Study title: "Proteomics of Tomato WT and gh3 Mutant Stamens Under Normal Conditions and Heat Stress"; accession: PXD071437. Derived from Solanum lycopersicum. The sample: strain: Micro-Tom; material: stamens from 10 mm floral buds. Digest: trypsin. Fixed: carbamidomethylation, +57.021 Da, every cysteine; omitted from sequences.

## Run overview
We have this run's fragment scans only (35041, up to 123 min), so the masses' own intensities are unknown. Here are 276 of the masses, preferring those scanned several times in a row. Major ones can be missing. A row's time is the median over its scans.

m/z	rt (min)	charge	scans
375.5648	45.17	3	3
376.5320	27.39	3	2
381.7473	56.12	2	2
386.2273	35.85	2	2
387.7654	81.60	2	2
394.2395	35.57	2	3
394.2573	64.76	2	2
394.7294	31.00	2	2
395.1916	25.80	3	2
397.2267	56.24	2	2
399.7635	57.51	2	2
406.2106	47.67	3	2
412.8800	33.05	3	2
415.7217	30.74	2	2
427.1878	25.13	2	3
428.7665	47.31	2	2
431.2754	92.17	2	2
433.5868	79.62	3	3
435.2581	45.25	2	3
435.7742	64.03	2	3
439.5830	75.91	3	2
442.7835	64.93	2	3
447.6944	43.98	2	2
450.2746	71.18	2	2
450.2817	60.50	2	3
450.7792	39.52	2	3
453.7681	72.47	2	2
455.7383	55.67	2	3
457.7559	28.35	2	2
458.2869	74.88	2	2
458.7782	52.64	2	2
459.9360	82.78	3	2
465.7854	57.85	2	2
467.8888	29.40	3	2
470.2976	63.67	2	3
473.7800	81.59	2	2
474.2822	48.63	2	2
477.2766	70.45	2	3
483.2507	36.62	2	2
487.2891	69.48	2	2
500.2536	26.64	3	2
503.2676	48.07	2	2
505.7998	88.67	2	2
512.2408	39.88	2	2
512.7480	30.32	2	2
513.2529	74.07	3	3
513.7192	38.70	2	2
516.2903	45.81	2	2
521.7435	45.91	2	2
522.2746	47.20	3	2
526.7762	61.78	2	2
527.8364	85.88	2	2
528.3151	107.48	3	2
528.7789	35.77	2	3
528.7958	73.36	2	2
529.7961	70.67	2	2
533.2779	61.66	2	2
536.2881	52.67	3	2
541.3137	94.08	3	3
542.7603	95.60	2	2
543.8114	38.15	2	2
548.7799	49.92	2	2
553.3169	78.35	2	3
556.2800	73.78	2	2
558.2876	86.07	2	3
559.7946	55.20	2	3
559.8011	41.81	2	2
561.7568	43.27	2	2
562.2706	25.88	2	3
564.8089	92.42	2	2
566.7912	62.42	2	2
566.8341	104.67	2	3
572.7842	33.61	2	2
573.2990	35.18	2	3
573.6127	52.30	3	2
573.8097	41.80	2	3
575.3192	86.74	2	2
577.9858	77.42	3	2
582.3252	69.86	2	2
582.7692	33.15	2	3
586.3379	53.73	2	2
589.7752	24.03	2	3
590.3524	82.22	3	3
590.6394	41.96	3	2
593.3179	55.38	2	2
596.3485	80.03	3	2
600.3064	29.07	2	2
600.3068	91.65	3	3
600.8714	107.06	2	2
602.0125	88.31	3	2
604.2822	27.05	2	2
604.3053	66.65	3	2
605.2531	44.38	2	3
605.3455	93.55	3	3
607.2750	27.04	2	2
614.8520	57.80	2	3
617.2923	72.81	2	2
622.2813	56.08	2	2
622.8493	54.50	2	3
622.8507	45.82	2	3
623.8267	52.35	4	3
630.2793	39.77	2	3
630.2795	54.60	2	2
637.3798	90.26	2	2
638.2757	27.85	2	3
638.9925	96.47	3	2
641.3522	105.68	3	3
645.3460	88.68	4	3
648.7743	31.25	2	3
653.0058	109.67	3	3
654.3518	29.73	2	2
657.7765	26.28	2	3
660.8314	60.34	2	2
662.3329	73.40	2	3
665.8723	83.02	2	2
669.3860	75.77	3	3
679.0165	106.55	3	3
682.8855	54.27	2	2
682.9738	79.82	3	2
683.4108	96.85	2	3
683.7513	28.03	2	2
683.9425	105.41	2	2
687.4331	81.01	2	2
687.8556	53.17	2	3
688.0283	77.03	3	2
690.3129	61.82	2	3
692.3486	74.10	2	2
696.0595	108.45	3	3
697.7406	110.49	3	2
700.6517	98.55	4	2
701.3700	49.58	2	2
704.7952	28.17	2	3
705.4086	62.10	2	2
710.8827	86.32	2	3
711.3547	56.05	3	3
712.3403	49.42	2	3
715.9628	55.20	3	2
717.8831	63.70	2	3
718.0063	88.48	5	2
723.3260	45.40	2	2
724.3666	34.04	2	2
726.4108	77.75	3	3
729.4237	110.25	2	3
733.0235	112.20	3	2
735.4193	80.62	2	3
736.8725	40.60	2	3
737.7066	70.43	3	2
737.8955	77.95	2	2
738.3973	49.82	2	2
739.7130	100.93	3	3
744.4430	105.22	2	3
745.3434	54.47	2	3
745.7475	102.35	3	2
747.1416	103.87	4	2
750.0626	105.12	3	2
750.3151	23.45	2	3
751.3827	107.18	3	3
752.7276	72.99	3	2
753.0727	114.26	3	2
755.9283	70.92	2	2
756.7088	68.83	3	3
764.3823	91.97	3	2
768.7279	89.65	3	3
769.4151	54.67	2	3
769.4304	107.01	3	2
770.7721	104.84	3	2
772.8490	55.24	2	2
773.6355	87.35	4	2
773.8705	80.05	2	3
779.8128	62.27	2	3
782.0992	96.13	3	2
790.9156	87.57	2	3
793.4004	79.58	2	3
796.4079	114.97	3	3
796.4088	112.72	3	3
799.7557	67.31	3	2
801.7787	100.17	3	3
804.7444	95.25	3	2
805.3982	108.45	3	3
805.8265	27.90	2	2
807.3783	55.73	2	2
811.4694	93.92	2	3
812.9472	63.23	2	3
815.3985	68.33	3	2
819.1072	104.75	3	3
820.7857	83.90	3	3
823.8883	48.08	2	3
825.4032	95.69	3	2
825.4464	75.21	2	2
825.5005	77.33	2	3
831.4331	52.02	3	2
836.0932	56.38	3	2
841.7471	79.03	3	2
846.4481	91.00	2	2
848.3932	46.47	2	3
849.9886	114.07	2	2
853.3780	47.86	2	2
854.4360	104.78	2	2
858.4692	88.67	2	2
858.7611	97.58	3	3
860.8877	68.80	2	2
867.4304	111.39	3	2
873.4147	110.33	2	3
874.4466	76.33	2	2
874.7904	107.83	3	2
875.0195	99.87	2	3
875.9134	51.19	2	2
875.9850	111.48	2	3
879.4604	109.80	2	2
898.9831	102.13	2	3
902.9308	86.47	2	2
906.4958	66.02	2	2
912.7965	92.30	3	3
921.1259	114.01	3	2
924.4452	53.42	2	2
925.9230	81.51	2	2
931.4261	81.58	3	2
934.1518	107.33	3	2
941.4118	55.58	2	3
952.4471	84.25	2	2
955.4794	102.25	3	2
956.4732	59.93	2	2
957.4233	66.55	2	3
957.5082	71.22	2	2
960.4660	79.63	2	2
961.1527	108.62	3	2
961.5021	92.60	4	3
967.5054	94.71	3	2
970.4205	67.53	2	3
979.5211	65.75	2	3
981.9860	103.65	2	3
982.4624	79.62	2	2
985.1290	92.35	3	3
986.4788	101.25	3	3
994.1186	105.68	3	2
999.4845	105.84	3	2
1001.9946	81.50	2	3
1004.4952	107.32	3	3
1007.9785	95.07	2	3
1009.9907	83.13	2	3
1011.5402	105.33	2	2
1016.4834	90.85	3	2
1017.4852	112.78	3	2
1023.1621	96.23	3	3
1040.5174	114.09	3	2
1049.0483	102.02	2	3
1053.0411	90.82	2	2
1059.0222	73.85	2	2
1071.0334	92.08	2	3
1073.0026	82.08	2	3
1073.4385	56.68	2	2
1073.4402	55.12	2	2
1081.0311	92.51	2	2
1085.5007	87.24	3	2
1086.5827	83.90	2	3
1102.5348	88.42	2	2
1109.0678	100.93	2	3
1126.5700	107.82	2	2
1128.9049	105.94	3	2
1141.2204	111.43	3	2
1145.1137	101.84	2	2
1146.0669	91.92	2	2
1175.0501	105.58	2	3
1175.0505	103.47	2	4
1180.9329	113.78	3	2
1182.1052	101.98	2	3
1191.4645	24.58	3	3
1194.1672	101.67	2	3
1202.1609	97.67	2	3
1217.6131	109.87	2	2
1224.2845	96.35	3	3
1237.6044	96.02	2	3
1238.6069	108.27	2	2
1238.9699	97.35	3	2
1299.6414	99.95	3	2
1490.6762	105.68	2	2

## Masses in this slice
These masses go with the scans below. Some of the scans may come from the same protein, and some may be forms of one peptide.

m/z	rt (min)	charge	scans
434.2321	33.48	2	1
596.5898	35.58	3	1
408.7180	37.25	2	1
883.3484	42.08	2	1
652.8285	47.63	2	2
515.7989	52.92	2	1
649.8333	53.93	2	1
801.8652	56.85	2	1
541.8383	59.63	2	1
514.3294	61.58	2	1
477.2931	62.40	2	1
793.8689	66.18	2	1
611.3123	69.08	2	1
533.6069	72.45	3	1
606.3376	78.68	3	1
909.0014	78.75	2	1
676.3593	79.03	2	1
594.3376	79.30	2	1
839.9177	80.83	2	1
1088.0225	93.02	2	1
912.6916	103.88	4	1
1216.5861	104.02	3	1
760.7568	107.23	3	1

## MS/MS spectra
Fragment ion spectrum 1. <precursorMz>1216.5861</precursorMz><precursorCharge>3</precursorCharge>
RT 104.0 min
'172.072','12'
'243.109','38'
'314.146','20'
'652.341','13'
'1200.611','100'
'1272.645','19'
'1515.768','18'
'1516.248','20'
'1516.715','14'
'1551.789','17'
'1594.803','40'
Potential peptides:
* GNAAFSAGNFTDAINHFTEAINLAPTNHVLYSNR, probability 60%
From: STI1 domain-containing protein (LOC101245387, A0A3Q7HV43), if the peptide is right
Annotated peaks:
y(5)	652.341
y(10)	1200.611
b(2)	172.072
b(3)	243.109
b(4)	314.146

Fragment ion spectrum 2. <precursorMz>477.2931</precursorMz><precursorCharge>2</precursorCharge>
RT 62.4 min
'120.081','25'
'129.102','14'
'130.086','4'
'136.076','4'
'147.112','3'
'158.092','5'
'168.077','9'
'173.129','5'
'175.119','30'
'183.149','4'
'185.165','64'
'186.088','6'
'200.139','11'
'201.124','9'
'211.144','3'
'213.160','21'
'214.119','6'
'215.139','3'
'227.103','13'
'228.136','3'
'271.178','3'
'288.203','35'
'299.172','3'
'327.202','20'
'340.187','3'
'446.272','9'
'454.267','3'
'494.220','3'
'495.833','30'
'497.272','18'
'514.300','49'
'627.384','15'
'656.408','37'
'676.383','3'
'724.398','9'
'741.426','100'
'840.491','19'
Potential peptides:
* IVNLPEIR, probability 99%
From: Large ribosomal subunit protein bL9c (LOC101262888, A0A3Q7IYZ2)
Annotated peaks:
y(1)	175.119
y(2)	288.203
y(4)	514.300
y(5)	627.384
y(6)	741.426
y(7)	840.491
b(2)	213.160
b(3)	327.202
y(1)-NH3	158.092
y(2)-NH3	271.178
y(4)-NH3	497.272
y(6)-NH3	724.398
a(2)	185.165
internal-LP-CO	183.149
internal-NL-CO	200.139
internal-LP	211.144
internal-VN	214.119
internal-PE	227.103
internal-NL	228.136
internal-LPE	340.187

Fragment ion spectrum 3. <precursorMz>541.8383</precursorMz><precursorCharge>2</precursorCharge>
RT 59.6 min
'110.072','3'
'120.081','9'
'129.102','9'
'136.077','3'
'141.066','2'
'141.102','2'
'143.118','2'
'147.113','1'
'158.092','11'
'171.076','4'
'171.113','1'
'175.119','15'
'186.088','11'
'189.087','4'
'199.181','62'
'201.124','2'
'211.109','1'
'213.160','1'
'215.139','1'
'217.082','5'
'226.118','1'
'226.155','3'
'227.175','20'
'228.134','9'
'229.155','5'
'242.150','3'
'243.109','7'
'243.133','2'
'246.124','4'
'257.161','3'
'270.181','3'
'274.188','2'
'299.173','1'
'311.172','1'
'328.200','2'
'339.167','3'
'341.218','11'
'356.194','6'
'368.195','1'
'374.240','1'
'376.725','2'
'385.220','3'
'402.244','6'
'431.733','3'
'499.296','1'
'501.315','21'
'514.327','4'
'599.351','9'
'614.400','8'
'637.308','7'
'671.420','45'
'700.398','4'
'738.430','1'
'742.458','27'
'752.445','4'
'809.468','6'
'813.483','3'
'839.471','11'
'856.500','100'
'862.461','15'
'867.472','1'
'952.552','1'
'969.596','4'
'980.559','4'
Potential peptides:
* LINAGIVQVR, probability 99%
From: STI1 domain-containing protein (LOC101245387, A0A3Q7HV43)
Annotated peaks:
y(1)	175.119
y(2)	274.188
y(3)	402.244
y(4)	501.315
y(5)	614.400
y(6)	671.420
y(7)	742.458
y(8)	856.500
b(2)	227.175
b(3)	341.218
y(1)-NH3	158.092
y(2)-NH3	257.161
y(3)-NH3	385.220
y(8)-NH3	839.471
y(9)-NH3	952.552
a(2)	199.181
internal-GI-CO	143.118
internal-GI	171.113
internal-NA	186.088
internal-IV	213.160
internal-IN	228.134
internal-AGI	242.150
internal-NAG	243.109
internal-GIV	270.181
internal-INA	299.173
internal-INAG	356.194

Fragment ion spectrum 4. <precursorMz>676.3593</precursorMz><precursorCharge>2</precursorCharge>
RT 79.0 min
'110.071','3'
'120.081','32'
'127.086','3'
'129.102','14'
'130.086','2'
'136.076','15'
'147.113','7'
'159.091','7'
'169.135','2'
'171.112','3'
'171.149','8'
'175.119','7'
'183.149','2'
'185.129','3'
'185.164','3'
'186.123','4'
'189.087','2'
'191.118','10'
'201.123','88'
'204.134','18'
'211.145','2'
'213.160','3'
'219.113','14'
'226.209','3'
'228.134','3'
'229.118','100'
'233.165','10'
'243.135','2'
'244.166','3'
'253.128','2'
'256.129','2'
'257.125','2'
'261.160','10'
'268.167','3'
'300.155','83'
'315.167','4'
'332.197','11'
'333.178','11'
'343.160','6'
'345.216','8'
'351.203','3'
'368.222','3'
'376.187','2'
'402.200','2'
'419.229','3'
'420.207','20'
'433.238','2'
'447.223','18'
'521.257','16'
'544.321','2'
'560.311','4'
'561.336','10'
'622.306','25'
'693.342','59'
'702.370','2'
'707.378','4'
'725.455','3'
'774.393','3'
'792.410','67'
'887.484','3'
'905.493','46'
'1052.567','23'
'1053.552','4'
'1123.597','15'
Potential peptides:
* DLAFLVATTSEGK, probability 99%
From: peptidylprolyl isomerase (A0A3Q7GCN2)
Annotated peaks:
y(1)	147.113
y(2)	204.134
y(3)	333.178
y(4)	420.207
y(5)	521.257
y(6)	622.306
y(7)	693.342
y(8)	792.410
y(9)	905.493
y(10)	1052.567
y(11)	1123.597
b(2)	229.118
b(3)	300.155
b(4)	447.223
b(5)	560.311
y(1)-H2O	129.102
y(1)-NH3	130.086
y(2)-H2O	186.123
y(3)-H2O	315.167
y(4)-H2O	402.200
y(8)-H2O	774.393
y(9)-H2O	887.484
a(2)	201.123
a(4)	419.229
internal-VA	171.112
internal-LA	185.129
internal-LV-CO	185.164
internal-TS	189.087
internal-AF-CO	191.118
internal-LV	213.160
internal-AF	219.113
internal-FL-CO	233.165
internal-FL	261.160
internal-LAF	332.197
imm F	120.081

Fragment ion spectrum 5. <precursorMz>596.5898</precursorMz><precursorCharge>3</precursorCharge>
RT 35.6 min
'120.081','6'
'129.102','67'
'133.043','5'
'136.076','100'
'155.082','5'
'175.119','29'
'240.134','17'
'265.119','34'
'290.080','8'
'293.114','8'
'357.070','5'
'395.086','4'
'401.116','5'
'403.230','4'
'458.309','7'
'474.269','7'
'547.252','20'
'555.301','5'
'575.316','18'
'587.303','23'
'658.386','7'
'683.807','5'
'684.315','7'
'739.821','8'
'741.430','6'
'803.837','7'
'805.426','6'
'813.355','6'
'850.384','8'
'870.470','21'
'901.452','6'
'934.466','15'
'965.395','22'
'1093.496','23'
Potential peptides:
* YEECIKDCDTAVER, probability 99%
From: STI1 domain-containing protein (LOC101245387, A0A3Q7HV43)
Annotated peaks:
y(1)	175.119
y(3)	403.230
y(4)	474.269
y(5)	575.316
y(8)	965.395
y(9)	1093.496
y(9)^2	547.252
y(11)^2	683.807
b(2)	293.114
y(12)-NH3^2	739.821
a(2)	265.119
internal-EC	290.080
imm C(cam)	133.043
imm Y	136.076
y(11)^2 iso1	684.315

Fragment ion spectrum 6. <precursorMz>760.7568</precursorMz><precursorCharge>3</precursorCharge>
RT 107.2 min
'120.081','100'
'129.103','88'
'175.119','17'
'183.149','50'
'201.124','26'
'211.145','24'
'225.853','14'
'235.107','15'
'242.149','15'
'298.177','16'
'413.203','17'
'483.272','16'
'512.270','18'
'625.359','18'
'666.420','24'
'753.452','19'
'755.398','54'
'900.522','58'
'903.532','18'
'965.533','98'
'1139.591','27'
Potential peptides:
* DLKPLVSFLQSSPLSASLYSK, probability 90%
From: peptidylprolyl isomerase (A0A3Q7GCN2)
Annotated peaks:
y(7)	755.398
y(9)	965.533
y(9)^2	483.272
y(11)	1139.591
b(6)	666.420
b(7)	753.452
b(8)	900.522
y(1)-H2O	129.103
a(2)	201.124
internal-PL-CO	183.149
internal-PL	211.145
internal-SF	235.107
internal-LQ	242.149
internal-SPL	298.177
imm F	120.081

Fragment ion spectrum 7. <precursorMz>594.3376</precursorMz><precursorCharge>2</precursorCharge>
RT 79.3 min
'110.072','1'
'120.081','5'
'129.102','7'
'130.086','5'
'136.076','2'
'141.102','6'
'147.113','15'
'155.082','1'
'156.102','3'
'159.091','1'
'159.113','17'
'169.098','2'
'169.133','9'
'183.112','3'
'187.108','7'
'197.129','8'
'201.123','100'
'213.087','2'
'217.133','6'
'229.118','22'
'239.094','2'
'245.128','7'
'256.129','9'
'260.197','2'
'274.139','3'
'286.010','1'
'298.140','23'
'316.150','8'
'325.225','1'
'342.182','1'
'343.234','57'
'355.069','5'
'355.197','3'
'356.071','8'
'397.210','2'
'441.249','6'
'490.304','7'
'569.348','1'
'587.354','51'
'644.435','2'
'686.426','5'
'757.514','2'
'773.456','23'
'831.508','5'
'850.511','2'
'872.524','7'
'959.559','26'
Potential peptides:
* DISVSVPFPVK, probability 99%
From: peptidylprolyl isomerase (A0A3Q7GCN2)
Annotated peaks:
y(1)	147.113
y(3)	343.234
y(4)	490.304
y(5)	587.354
y(6)	686.426
y(7)	773.456
y(8)	872.524
y(9)	959.559
b(2)	229.118
b(3)	316.150
y(1)-H2O	129.102
y(1)-NH3	130.086
y(3)-H2O	325.225
b(3)-H2O	298.140
b(4)-H2O	397.210
a(2)	201.123
internal-SV-CO	159.113
internal-SV-H2O	169.098
internal-VP-CO	169.133
internal-SV	187.108
internal-VP	197.129
internal-PF-CO	217.133
internal-PF	245.128
internal-SVS-H2O	256.129
internal-SVS	274.139
internal-PFP	342.182
internal-VPFP	441.249
imm F	120.081

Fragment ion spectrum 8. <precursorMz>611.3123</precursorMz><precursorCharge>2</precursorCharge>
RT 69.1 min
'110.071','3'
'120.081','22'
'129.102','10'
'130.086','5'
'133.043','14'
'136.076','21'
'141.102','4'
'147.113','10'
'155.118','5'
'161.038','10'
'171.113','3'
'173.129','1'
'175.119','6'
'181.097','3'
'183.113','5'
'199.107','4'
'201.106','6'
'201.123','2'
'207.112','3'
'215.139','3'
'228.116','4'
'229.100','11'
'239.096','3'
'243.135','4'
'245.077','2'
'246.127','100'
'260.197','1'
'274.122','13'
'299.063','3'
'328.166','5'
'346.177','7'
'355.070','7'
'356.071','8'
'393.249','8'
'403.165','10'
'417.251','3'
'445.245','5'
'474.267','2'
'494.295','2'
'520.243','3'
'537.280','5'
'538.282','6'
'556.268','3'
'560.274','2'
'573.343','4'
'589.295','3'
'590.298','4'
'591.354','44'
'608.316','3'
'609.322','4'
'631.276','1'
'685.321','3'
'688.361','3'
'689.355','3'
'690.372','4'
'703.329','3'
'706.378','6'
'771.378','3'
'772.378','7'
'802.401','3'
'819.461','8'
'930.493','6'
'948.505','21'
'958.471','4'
Potential peptides:
* CIELDPTFVK, probability 99%
From: STI1 domain-containing protein (LOC101245387, A0A3Q7HV43)
Annotated peaks:
y(1)	147.113
y(3)	393.249
y(4)	494.295
y(5)	591.354
y(6)	706.378
y(7)	819.461
y(8)	948.505
b(2)	274.122
b(3)	403.165
b(5)	631.276
y(1)-H2O	129.102
y(1)-NH3	130.086
y(5)-H2O	573.343
y(6)-H2O	688.361
y(6)-NH3	689.355
y(8)-H2O	930.493
a(1)	133.043
a(2)	246.127
internal-PT-CO	171.113
internal-PT-H2O	181.097
internal-PT	199.107
internal-IE-CO	215.139
internal-IE	243.135
internal-PTF-H2O	328.166
internal-PTF	346.177
internal-PTFV	445.245
imm F	120.081

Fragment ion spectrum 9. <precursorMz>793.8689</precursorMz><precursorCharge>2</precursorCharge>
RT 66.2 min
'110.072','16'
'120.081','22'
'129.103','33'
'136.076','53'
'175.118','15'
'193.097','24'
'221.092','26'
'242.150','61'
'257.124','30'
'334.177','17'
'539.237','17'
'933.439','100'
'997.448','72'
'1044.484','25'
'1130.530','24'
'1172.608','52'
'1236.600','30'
Potential peptides:
* GYLQQPDFVNMM[Oxidation]K, probability 45%
* GYLQQPDFVNM[Oxidation]MK, probability 45%
The fragments leave the site open.
From: STI1 domain-containing protein (LOC101245387, A0A3Q7HV43)
Annotated peaks under the best match:
y(4)	539.237
y(8)	997.448
b(2)	221.092
b(3)	334.177
y(1)-H2O	129.103
a(2)	193.097
imm F	120.081
imm Y	136.076

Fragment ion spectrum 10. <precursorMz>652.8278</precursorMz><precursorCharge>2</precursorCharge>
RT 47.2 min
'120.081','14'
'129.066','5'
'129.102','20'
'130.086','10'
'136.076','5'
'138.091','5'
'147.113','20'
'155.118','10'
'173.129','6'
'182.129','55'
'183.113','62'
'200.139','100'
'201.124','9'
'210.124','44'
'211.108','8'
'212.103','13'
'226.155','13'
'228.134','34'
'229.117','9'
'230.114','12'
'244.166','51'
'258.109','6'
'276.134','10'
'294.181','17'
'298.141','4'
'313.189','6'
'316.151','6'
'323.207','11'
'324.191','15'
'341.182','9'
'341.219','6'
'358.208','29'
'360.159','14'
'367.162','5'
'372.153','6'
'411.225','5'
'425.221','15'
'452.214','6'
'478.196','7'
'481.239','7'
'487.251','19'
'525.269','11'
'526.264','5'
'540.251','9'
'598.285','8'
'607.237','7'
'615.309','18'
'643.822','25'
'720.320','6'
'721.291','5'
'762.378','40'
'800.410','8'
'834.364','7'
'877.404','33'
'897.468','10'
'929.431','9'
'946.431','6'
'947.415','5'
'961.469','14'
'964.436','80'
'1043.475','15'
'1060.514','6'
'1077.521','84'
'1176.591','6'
Potential peptides:
* QVLSDFQENPK, probability 99%
From: STI1 domain-containing protein (LOC101245387, A0A3Q7HV43)
Annotated peaks:
y(1)	147.113
y(2)	244.166
y(3)	358.208
y(4)	487.251
y(5)	615.309
y(6)	762.378
y(7)	877.404
y(8)	964.436
y(9)	1077.521
y(10)	1176.591
b(2)	228.134
b(3)	341.219
y(1)-H2O	129.102
y(1)-NH3	130.086
y(2)-H2O	226.155
y(3)-NH3	341.182
y(5)-NH3	598.285
y(8)-H2O	946.431
y(8)-NH3	947.415
b(2)-H2O	210.124
b(2)-NH3	211.108
b(3)-H2O	323.207
b(3)-NH3	324.191
b(4)-NH3	411.225
b(5)-H2O	525.269
b(8)-H2O	929.431
b(9)-H2O	1043.475
a(2)	200.139
precursor-H2O^2	643.822
internal-LS-CO	173.129
internal-LS-H2O	183.113
internal-LS	201.124
internal-NP	212.103
internal-QE-CO	230.114
internal-QE	258.109
internal-FQ	276.134
internal-LSD-H2O	298.141
internal-LSD	316.151
internal-QEN	372.153
internal-SDFQ	478.196
imm F	120.081

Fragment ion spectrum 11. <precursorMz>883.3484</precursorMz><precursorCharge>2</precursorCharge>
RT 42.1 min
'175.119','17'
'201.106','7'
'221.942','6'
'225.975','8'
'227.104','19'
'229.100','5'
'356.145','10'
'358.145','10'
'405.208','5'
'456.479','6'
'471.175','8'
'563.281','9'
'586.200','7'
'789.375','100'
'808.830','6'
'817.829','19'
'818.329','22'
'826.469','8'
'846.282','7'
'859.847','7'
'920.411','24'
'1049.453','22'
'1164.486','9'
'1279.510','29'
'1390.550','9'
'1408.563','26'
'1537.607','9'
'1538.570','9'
Potential peptides:
* MPEEDDEMPEASTER, probability 99%
From: STI1 domain-containing protein (LOC101245387, A0A3Q7HV43)
Annotated peaks:
y(1)	175.119
y(3)	405.208
y(5)	563.281
y(7)	789.375
y(8)	920.411
y(9)	1049.453
y(10)	1164.486
y(11)	1279.510
y(12)	1408.563
y(13)	1537.607
y(14)^2	817.829
b(2)	229.100
b(3)	358.145
b(7)	846.282
y(12)-H2O	1390.550
y(14)-H2O^2	808.830
a(2)	201.106
internal-PE	227.104
internal-PEE	356.145
internal-PEED	471.175
internal-PEEDD	586.200
y(14)^2 iso1	818.329

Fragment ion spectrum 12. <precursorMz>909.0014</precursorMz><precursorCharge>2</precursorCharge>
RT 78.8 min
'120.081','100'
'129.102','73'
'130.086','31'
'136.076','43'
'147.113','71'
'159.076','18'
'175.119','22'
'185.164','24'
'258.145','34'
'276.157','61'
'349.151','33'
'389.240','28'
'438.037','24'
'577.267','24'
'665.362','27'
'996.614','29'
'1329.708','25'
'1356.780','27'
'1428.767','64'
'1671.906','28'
Potential peptides:
* FSNLDMIGRPVVVLEK, probability 90%
From: peptidylprolyl isomerase (A0A3Q7GCN2)
Annotated peaks:
y(1)	147.113
y(2)	276.157
y(3)	389.240
y(9)	996.614
b(3)	349.151
b(5)	577.267
b(12)	1329.708
b(12)^2	665.362
b(13)	1428.767
y(1)-H2O	129.102
y(1)-NH3	130.086
y(2)-H2O	258.145
imm F	120.081

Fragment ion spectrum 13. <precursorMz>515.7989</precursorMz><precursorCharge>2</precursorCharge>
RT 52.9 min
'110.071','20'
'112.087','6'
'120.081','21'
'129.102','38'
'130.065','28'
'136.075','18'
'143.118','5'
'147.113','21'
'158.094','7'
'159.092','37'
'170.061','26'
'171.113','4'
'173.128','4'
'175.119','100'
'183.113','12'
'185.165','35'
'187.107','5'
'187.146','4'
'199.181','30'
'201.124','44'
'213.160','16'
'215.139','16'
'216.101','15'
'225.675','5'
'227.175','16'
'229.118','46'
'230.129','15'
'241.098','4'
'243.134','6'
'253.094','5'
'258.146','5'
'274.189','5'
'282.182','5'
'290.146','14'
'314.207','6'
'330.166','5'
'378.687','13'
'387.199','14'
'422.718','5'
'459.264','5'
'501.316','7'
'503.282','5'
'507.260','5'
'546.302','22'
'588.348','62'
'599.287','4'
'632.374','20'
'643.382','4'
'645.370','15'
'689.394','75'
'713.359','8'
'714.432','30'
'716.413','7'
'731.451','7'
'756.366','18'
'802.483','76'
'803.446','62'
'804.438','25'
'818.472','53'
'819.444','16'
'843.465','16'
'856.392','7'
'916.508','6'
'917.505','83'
Potential peptides:
* IDLTSQVVR, probability 99%
From: peptidylprolyl isomerase (A0A3Q7GCN2)
Annotated peaks:
y(1)	175.119
y(2)	274.189
y(4)	501.316
y(5)	588.348
y(6)	689.394
y(7)	802.483
y(8)	917.505
b(2)	229.118
y(1)-NH3	158.094
a(2)	201.124
a(3)	314.207
internal-DLT	330.166
imm R-NH3	112.087

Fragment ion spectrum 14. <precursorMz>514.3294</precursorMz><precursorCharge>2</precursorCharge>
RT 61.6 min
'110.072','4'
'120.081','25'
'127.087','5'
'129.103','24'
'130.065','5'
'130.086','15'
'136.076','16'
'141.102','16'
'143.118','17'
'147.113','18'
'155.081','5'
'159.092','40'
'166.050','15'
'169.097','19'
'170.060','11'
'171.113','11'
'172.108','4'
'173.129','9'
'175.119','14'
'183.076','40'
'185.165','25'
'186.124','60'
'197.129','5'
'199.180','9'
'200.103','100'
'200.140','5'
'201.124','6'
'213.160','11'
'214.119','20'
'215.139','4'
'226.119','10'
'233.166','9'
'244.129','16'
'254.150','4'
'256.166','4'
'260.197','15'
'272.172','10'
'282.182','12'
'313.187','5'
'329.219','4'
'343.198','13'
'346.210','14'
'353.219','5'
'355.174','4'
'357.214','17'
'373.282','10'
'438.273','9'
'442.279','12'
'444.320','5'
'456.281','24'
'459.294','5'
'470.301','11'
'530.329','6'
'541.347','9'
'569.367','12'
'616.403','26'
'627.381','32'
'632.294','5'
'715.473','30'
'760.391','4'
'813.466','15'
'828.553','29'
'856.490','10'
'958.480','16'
Potential peptides:
* AQIVTAALIK, probability 99%
From: Large ribosomal subunit protein bL9c (LOC101262888, A0A3Q7IYZ2)
Annotated peaks:
y(1)	147.113
y(2)	260.197
y(3)	373.282
y(4)	444.320
y(6)	616.403
y(7)	715.473
y(8)	828.553
b(2)	200.103
b(3)	313.187
y(1)-H2O	129.103
y(1)-NH3	130.086
y(9)-NH3^2	470.301
b(2)-NH3	183.076
a(2)	172.108
internal-TAA-H2O	226.119
internal-TAA	244.129
internal-AAL	256.166
internal-VTAA	343.198
internal-TAAL	357.214

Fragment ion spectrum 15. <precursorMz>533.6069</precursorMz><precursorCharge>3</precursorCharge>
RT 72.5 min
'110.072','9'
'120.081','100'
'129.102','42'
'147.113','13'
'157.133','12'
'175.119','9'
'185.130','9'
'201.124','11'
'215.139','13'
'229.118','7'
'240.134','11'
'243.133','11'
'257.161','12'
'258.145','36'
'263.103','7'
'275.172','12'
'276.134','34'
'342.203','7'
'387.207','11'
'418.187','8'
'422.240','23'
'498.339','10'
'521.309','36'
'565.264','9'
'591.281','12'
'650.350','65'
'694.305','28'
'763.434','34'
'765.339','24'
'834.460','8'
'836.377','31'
Potential peptides:
* SSKDFEAAIEVFQK, probability 99%
From: STI1 domain-containing protein (LOC101245387, A0A3Q7HV43)
Annotated peaks:
y(1)	147.113
y(2)	275.172
y(3)	422.240
y(4)	521.309
y(5)	650.350
y(6)	763.434
b(4)	418.187
b(5)	565.264
b(6)	694.305
b(7)	765.339
b(8)	836.377
y(1)-H2O	129.102
y(2)-H2O	257.161
y(2)-NH3	258.145
internal-AI-CO	157.133
internal-AI	185.130
internal-EV-CO	201.124
internal-IE-CO	215.139
internal-EV	229.118
internal-IE	243.133
internal-DF	263.103
internal-FQ	276.134
internal-IEV	342.203
imm F	120.081

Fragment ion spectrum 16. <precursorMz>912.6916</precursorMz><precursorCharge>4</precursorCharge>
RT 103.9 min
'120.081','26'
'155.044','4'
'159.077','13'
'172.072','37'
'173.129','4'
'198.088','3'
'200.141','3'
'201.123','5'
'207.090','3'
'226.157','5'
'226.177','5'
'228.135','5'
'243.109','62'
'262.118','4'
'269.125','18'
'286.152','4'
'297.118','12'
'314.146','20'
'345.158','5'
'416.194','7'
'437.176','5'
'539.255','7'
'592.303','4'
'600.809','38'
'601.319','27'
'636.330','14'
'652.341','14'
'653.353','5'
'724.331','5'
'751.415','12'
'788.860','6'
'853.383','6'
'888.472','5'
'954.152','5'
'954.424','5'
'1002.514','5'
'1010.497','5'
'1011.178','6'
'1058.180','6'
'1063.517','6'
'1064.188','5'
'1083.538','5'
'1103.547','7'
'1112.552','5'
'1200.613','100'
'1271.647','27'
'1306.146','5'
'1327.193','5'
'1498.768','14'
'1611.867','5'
Potential peptides:
* GNAAFSAGNFTDAINHFTEAINLAPTNHVLYSNR, probability 90%
From: STI1 domain-containing protein (LOC101245387, A0A3Q7HV43)
Annotated peaks:
y(4)	539.255
y(5)	652.341
y(6)	751.415
y(7)	888.472
y(8)	1002.514
y(9)	1103.547
y(10)	1200.613
y(10)^2	600.809
y(11)	1271.647
y(11)^2	636.330
y(13)	1498.768
y(14)	1611.867
y(27)^3	1010.497
b(2)	172.072
b(3)	243.109
b(4)	314.146
y(10)-NH3^2	592.303
b(2)-NH3	155.044
b(4)-NH3	297.118
a(4)	286.152
internal-SA	159.077
internal-IN-CO	200.141
internal-IN	228.135
internal-NF	262.118
imm F	120.081

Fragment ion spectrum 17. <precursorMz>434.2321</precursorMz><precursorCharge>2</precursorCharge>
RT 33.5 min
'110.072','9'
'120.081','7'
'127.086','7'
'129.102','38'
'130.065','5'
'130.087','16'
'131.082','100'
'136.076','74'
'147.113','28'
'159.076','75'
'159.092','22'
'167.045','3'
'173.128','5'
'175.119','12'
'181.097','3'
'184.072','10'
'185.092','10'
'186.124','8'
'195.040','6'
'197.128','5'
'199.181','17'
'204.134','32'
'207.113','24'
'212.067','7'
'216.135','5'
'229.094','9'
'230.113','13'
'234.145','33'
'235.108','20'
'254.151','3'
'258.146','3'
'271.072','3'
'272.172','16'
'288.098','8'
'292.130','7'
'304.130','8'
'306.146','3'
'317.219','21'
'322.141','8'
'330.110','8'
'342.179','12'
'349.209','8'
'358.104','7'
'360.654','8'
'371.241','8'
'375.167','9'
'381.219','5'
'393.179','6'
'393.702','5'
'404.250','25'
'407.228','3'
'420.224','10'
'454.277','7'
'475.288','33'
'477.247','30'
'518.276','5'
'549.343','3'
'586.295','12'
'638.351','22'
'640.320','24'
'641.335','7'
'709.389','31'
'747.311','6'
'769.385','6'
Potential peptides:
* SAAYASLGK, probability 99%
From: STI1 domain-containing protein (LOC101245387, A0A3Q7HV43)
Annotated peaks:
y(1)	147.113
y(2)	204.134
y(3)	317.219
y(4)	404.250
y(5)	475.288
y(6)	638.351
y(7)	709.389
b(2)	159.076
b(3)	230.113
b(4)	393.179
y(1)-H2O	129.102
y(1)-NH3	130.087
y(2)-H2O	186.124
b(4)-H2O	375.167
a(2)	131.082
internal-AY-CO	207.113
internal-AY	235.108
internal-SLG	258.146
internal-YAS-H2O	304.130
internal-AAY	306.146
internal-YAS	322.141
imm Y	136.076

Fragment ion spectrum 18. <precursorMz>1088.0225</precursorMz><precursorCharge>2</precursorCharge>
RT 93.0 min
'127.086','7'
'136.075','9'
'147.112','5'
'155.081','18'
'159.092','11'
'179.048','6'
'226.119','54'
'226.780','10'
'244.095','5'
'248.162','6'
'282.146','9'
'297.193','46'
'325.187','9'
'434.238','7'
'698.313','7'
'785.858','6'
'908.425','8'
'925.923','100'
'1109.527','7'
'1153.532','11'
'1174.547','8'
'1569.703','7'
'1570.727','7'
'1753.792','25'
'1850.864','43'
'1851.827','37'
Potential peptides:
* GPAVPPSPFGDAFSGPEMWTK, probability 90%
From: STI1 domain-containing protein (LOC101245387, A0A3Q7HV43)
Annotated peaks:
y(1)	147.112
y(2)	248.162
y(3)	434.238
y(10)	1153.532
y(14)	1569.703
y(16)	1753.792
y(17)	1850.864
y(17)^2	925.923
b(2)	155.081
b(3)	226.119
b(4)	325.187
a(2)	127.086
a(4)	297.193
internal-GDA	244.095
internal-PPS	282.146
imm W	159.092

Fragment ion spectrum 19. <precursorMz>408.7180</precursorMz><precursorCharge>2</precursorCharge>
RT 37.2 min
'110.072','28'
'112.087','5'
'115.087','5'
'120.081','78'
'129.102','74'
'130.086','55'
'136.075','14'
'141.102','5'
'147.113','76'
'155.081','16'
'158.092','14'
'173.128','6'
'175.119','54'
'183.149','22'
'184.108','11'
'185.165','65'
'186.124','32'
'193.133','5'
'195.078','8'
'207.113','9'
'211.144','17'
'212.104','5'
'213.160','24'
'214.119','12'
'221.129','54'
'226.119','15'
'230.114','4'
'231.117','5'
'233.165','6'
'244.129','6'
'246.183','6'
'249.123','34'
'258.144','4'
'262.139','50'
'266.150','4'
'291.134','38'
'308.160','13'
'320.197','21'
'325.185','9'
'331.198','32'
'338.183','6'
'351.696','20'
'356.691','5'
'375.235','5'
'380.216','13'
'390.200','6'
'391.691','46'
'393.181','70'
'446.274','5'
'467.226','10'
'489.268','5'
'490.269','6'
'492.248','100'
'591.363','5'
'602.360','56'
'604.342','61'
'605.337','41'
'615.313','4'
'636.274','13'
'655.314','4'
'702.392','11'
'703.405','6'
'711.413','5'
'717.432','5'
Potential peptides:
* NPLVMDK, probability 99%
From: STI1 domain-containing protein (LOC101245387, A0A3Q7HV43)
Annotated peaks:
y(1)	147.113
y(2)	262.139
y(3)	393.181
y(4)	492.248
y(5)	605.337
y(6)	702.392
y(6)^2	351.696
b(2)	212.104
b(3)	325.185
y(1)-H2O	129.102
y(1)-NH3	130.086
y(2)-H2O	244.129
b(2)-NH3	195.078
b(3)-NH3	308.160
a(2)	184.108

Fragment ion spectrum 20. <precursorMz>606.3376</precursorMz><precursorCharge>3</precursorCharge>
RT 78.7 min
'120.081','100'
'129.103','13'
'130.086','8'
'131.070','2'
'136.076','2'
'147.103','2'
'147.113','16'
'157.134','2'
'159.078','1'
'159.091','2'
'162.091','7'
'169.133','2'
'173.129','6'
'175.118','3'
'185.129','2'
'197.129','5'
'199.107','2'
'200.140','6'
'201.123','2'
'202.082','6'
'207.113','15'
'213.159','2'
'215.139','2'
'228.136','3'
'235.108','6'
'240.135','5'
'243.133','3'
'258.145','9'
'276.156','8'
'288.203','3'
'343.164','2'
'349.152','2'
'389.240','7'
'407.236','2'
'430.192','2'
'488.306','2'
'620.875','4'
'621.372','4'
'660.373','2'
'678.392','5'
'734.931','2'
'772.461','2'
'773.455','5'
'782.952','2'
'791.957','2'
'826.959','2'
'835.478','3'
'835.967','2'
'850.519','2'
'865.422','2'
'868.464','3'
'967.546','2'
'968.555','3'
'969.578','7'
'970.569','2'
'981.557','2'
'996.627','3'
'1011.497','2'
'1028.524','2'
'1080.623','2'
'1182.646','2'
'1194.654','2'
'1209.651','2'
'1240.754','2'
The same neutral mass as scan 12, at another charge and at about the same time. Recurring here: scan 12's b(3), y(1), y(2), y(3) and y(9).
Potential peptides:
* FSNLDMIGRPVVVLEK, probability 99%
From: peptidylprolyl isomerase (A0A3Q7GCN2)
Annotated peaks:
y(1)	147.113
y(2)	276.156
y(3)	389.240
y(4)	488.306
y(9)	996.627
y(11)	1240.754
y(11)^2	620.875
y(12)^2	678.392
y(13)^2	734.931
y(14)^2	791.957
y(15)^2	835.478
b(2)	235.108
b(3)	349.152
b(15)^2	835.967
y(1)-H2O	129.103
y(1)-NH3	130.086
y(2)-H2O	258.145
y(14)-H2O^2	782.952
b(15)-H2O^2	826.959
a(2)	207.113
internal-PV-CO	169.133
internal-PV	197.129
internal-NL-CO	200.140
internal-SN	202.082
internal-VL	213.159
internal-LE-CO	215.139
internal-NL	228.136
internal-LE	243.133
internal-NLD	343.164
internal-SNLD	430.192
imm F	120.081
y(11)^2 iso1	621.372

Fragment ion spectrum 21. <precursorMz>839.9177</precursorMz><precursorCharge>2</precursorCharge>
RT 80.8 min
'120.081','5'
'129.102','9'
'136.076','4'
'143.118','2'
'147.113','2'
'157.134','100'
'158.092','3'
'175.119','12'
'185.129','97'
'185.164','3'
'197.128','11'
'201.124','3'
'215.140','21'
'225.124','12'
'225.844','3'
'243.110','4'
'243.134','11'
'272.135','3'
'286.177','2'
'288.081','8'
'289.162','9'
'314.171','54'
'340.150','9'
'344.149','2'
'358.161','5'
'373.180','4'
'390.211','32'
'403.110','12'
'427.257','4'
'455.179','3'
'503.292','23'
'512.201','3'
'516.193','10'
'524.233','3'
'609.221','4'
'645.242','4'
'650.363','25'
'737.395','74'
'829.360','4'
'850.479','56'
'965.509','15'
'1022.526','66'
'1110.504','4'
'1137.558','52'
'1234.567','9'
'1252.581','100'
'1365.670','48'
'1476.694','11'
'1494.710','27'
Potential peptides:
* AIELDDGDISFITNR, probability 99%
From: STI1 domain-containing protein (LOC101245387, A0A3Q7HV43)
Annotated peaks:
y(1)	175.119
y(2)	289.162
y(3)	390.211
y(4)	503.292
y(5)	650.363
y(6)	737.395
y(7)	850.479
y(8)	965.509
y(9)	1022.526
y(10)	1137.558
y(11)	1252.581
y(12)	1365.670
y(13)	1494.710
b(2)	185.129
b(3)	314.171
b(4)	427.257
b(8)	829.360
y(1)-NH3	158.092
y(2)-NH3	272.135
y(3)-NH3	373.180
y(11)-H2O	1234.567
y(13)-H2O	1476.694
a(2)	157.134
a(3)	286.177
internal-IT-H2O	197.128
internal-IS	201.124
internal-IT	215.140
internal-IE-H2O	225.124
internal-IE	243.134
internal-DDG	288.081
internal-ELD-H2O	340.150
internal-ELD	358.161
internal-DDGD	403.110
imm F	120.081

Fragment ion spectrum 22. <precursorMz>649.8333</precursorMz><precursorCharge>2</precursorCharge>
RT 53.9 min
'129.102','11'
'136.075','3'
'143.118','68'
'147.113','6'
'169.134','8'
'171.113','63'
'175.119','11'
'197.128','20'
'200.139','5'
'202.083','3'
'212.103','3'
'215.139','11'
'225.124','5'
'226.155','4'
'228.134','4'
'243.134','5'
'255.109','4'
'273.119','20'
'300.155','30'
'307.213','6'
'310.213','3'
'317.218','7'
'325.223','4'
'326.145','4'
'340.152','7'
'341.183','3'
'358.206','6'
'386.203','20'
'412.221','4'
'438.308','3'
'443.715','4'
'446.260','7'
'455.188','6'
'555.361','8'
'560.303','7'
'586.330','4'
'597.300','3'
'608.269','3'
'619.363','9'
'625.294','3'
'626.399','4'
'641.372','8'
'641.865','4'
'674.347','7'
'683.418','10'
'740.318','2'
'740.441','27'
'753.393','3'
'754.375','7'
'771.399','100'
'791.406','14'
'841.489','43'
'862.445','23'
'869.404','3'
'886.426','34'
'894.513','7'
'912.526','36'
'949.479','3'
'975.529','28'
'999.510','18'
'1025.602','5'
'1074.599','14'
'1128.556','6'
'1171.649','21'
Potential peptides:
* GLEIDPNNEGLK, probability 99%
From: STI1 domain-containing protein (LOC101245387, A0A3Q7HV43)
Annotated peaks:
y(1)	147.113
y(3)	317.218
y(4)	446.260
y(5)	560.303
y(6)	674.347
y(7)	771.399
y(7)^2	386.203
y(8)	886.426
y(8)^2	443.715
y(9)	999.510
y(10)	1128.556
b(2)	171.113
b(3)	300.155
y(1)-H2O	129.102
y(7)-H2O	753.393
y(7)-NH3	754.375
y(8)-NH3	869.404
a(2)	143.118
internal-PN	212.103
internal-LE-CO	215.139
internal-LE-H2O	225.124
internal-LE	243.134
internal-PNN	326.145
internal-PNNE	455.188
internal-PNNEGL	625.294

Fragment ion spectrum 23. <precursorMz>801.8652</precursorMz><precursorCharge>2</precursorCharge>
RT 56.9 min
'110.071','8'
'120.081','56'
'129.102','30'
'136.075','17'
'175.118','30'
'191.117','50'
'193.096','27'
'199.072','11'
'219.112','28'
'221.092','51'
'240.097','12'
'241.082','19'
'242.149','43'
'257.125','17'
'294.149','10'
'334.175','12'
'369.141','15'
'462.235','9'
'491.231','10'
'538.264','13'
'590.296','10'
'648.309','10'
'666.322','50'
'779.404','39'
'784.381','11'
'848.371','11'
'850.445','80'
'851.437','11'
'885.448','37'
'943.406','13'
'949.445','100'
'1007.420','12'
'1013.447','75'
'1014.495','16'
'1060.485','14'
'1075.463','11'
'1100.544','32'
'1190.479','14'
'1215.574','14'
Potential peptides:
* EEQDSYAIQSFER as its M+1 isotope, probability 90%
Annotated peaks:
y(1)	175.118
y(4)	538.264
y(5)	666.322
y(6)	779.404
y(7)	850.445
y(9)	1100.544
y(10)	1215.574
y(5)-H2O	648.309
b(2)-H2O	241.082
b(3)-H2O	369.141
imm F	120.081
imm Y	136.075
Looks chimeric with: GYLQQPDFVNM[Oxidation]M[Oxidation]K [z=2] - b(2) 221.092, y(2) 294.149, b(3) 334.175, b(4) 462.235, b(5) 590.296, b(8) 949.445, y(8) 1013.447

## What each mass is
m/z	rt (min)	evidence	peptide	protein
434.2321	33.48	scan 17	SAAYASLGK	STI1 domain-containing protein (A0A3Q7HV43)
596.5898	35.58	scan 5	YEECIKDCDTAVER	STI1 domain-containing protein (A0A3Q7HV43)
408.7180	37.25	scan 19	NPLVMDK	STI1 domain-containing protein (A0A3Q7HV43)
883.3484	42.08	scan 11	MPEEDDEMPEASTER	STI1 domain-containing protein (A0A3Q7HV43)
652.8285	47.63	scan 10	QVLSDFQENPK	STI1 domain-containing protein (A0A3Q7HV43)
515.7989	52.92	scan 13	IDLTSQVVR	peptidylprolyl isomerase (A0A3Q7GCN2)
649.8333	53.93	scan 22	GLEIDPNNEGLK	STI1 domain-containing protein (A0A3Q7HV43)
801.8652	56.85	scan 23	EEQDSYAIQSFER as its M+1 isotope	-
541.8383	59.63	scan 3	LINAGIVQVR	STI1 domain-containing protein (A0A3Q7HV43)
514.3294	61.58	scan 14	AQIVTAALIK	Large ribosomal subunit protein bL9c (A0A3Q7IYZ2)
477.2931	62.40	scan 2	IVNLPEIR	Large ribosomal subunit protein bL9c (A0A3Q7IYZ2)
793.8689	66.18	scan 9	GYLQQPDFVNMM[Oxidation]K (site uncertain)	STI1 domain-containing protein (A0A3Q7HV43)
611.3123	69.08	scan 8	CIELDPTFVK	STI1 domain-containing protein (A0A3Q7HV43)
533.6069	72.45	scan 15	SSKDFEAAIEVFQK	STI1 domain-containing protein (A0A3Q7HV43)
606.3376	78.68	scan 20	FSNLDMIGRPVVVLEK	peptidylprolyl isomerase (A0A3Q7GCN2)
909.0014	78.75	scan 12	FSNLDMIGRPVVVLEK	peptidylprolyl isomerase (A0A3Q7GCN2)
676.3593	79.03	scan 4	DLAFLVATTSEGK	peptidylprolyl isomerase (A0A3Q7GCN2)
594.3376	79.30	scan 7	DISVSVPFPVK	peptidylprolyl isomerase (A0A3Q7GCN2)
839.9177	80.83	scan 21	AIELDDGDISFITNR	STI1 domain-containing protein (A0A3Q7HV43)
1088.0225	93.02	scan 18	GPAVPPSPFGDAFSGPEMWTK	STI1 domain-containing protein (A0A3Q7HV43)
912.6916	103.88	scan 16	GNAAFSAGNFTDAINHFTEAINLAPTNHVLYSNR	STI1 domain-containing protein (A0A3Q7HV43)
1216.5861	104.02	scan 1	GNAAFSAGNFTDAINHFTEAINLAPTNHVLYSNR (uncertain)	STI1 domain-containing protein (A0A3Q7HV43), if the peptide is right
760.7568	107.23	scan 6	DLKPLVSFLQSSPLSASLYSK	peptidylprolyl isomerase (A0A3Q7GCN2)

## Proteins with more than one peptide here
- Scans 2 and 14: 2 peptides of Large ribosomal subunit protein bL9c (LOC101262888, A0A3Q7IYZ2). These scans cover residues 80-89 and 159-166 of its 192 residues.
- Scans 3, 5, 8, 9, 10, 11, 15, 16, 17, 18, 19, 21 and 22: 13 peptides of STI1 domain-containing protein (LOC101245387, A0A3Q7HV43). These scans cover residues 9-51, 96-107, 122-142, 151-163, 197-211, 277-291, 301-314, 342-355, 450-459, 542-552, 560-566 and 570-579 of its 579 residues. Scan 1 may belong here too.
- Scans 4, 6, 7, 12, 13 and 20: 5 peptides of peptidylprolyl isomerase (A0A3Q7GCN2). These scans cover residues 203-211, 240-252, 546-556, 563-578 and 673-693 of its 756 residues.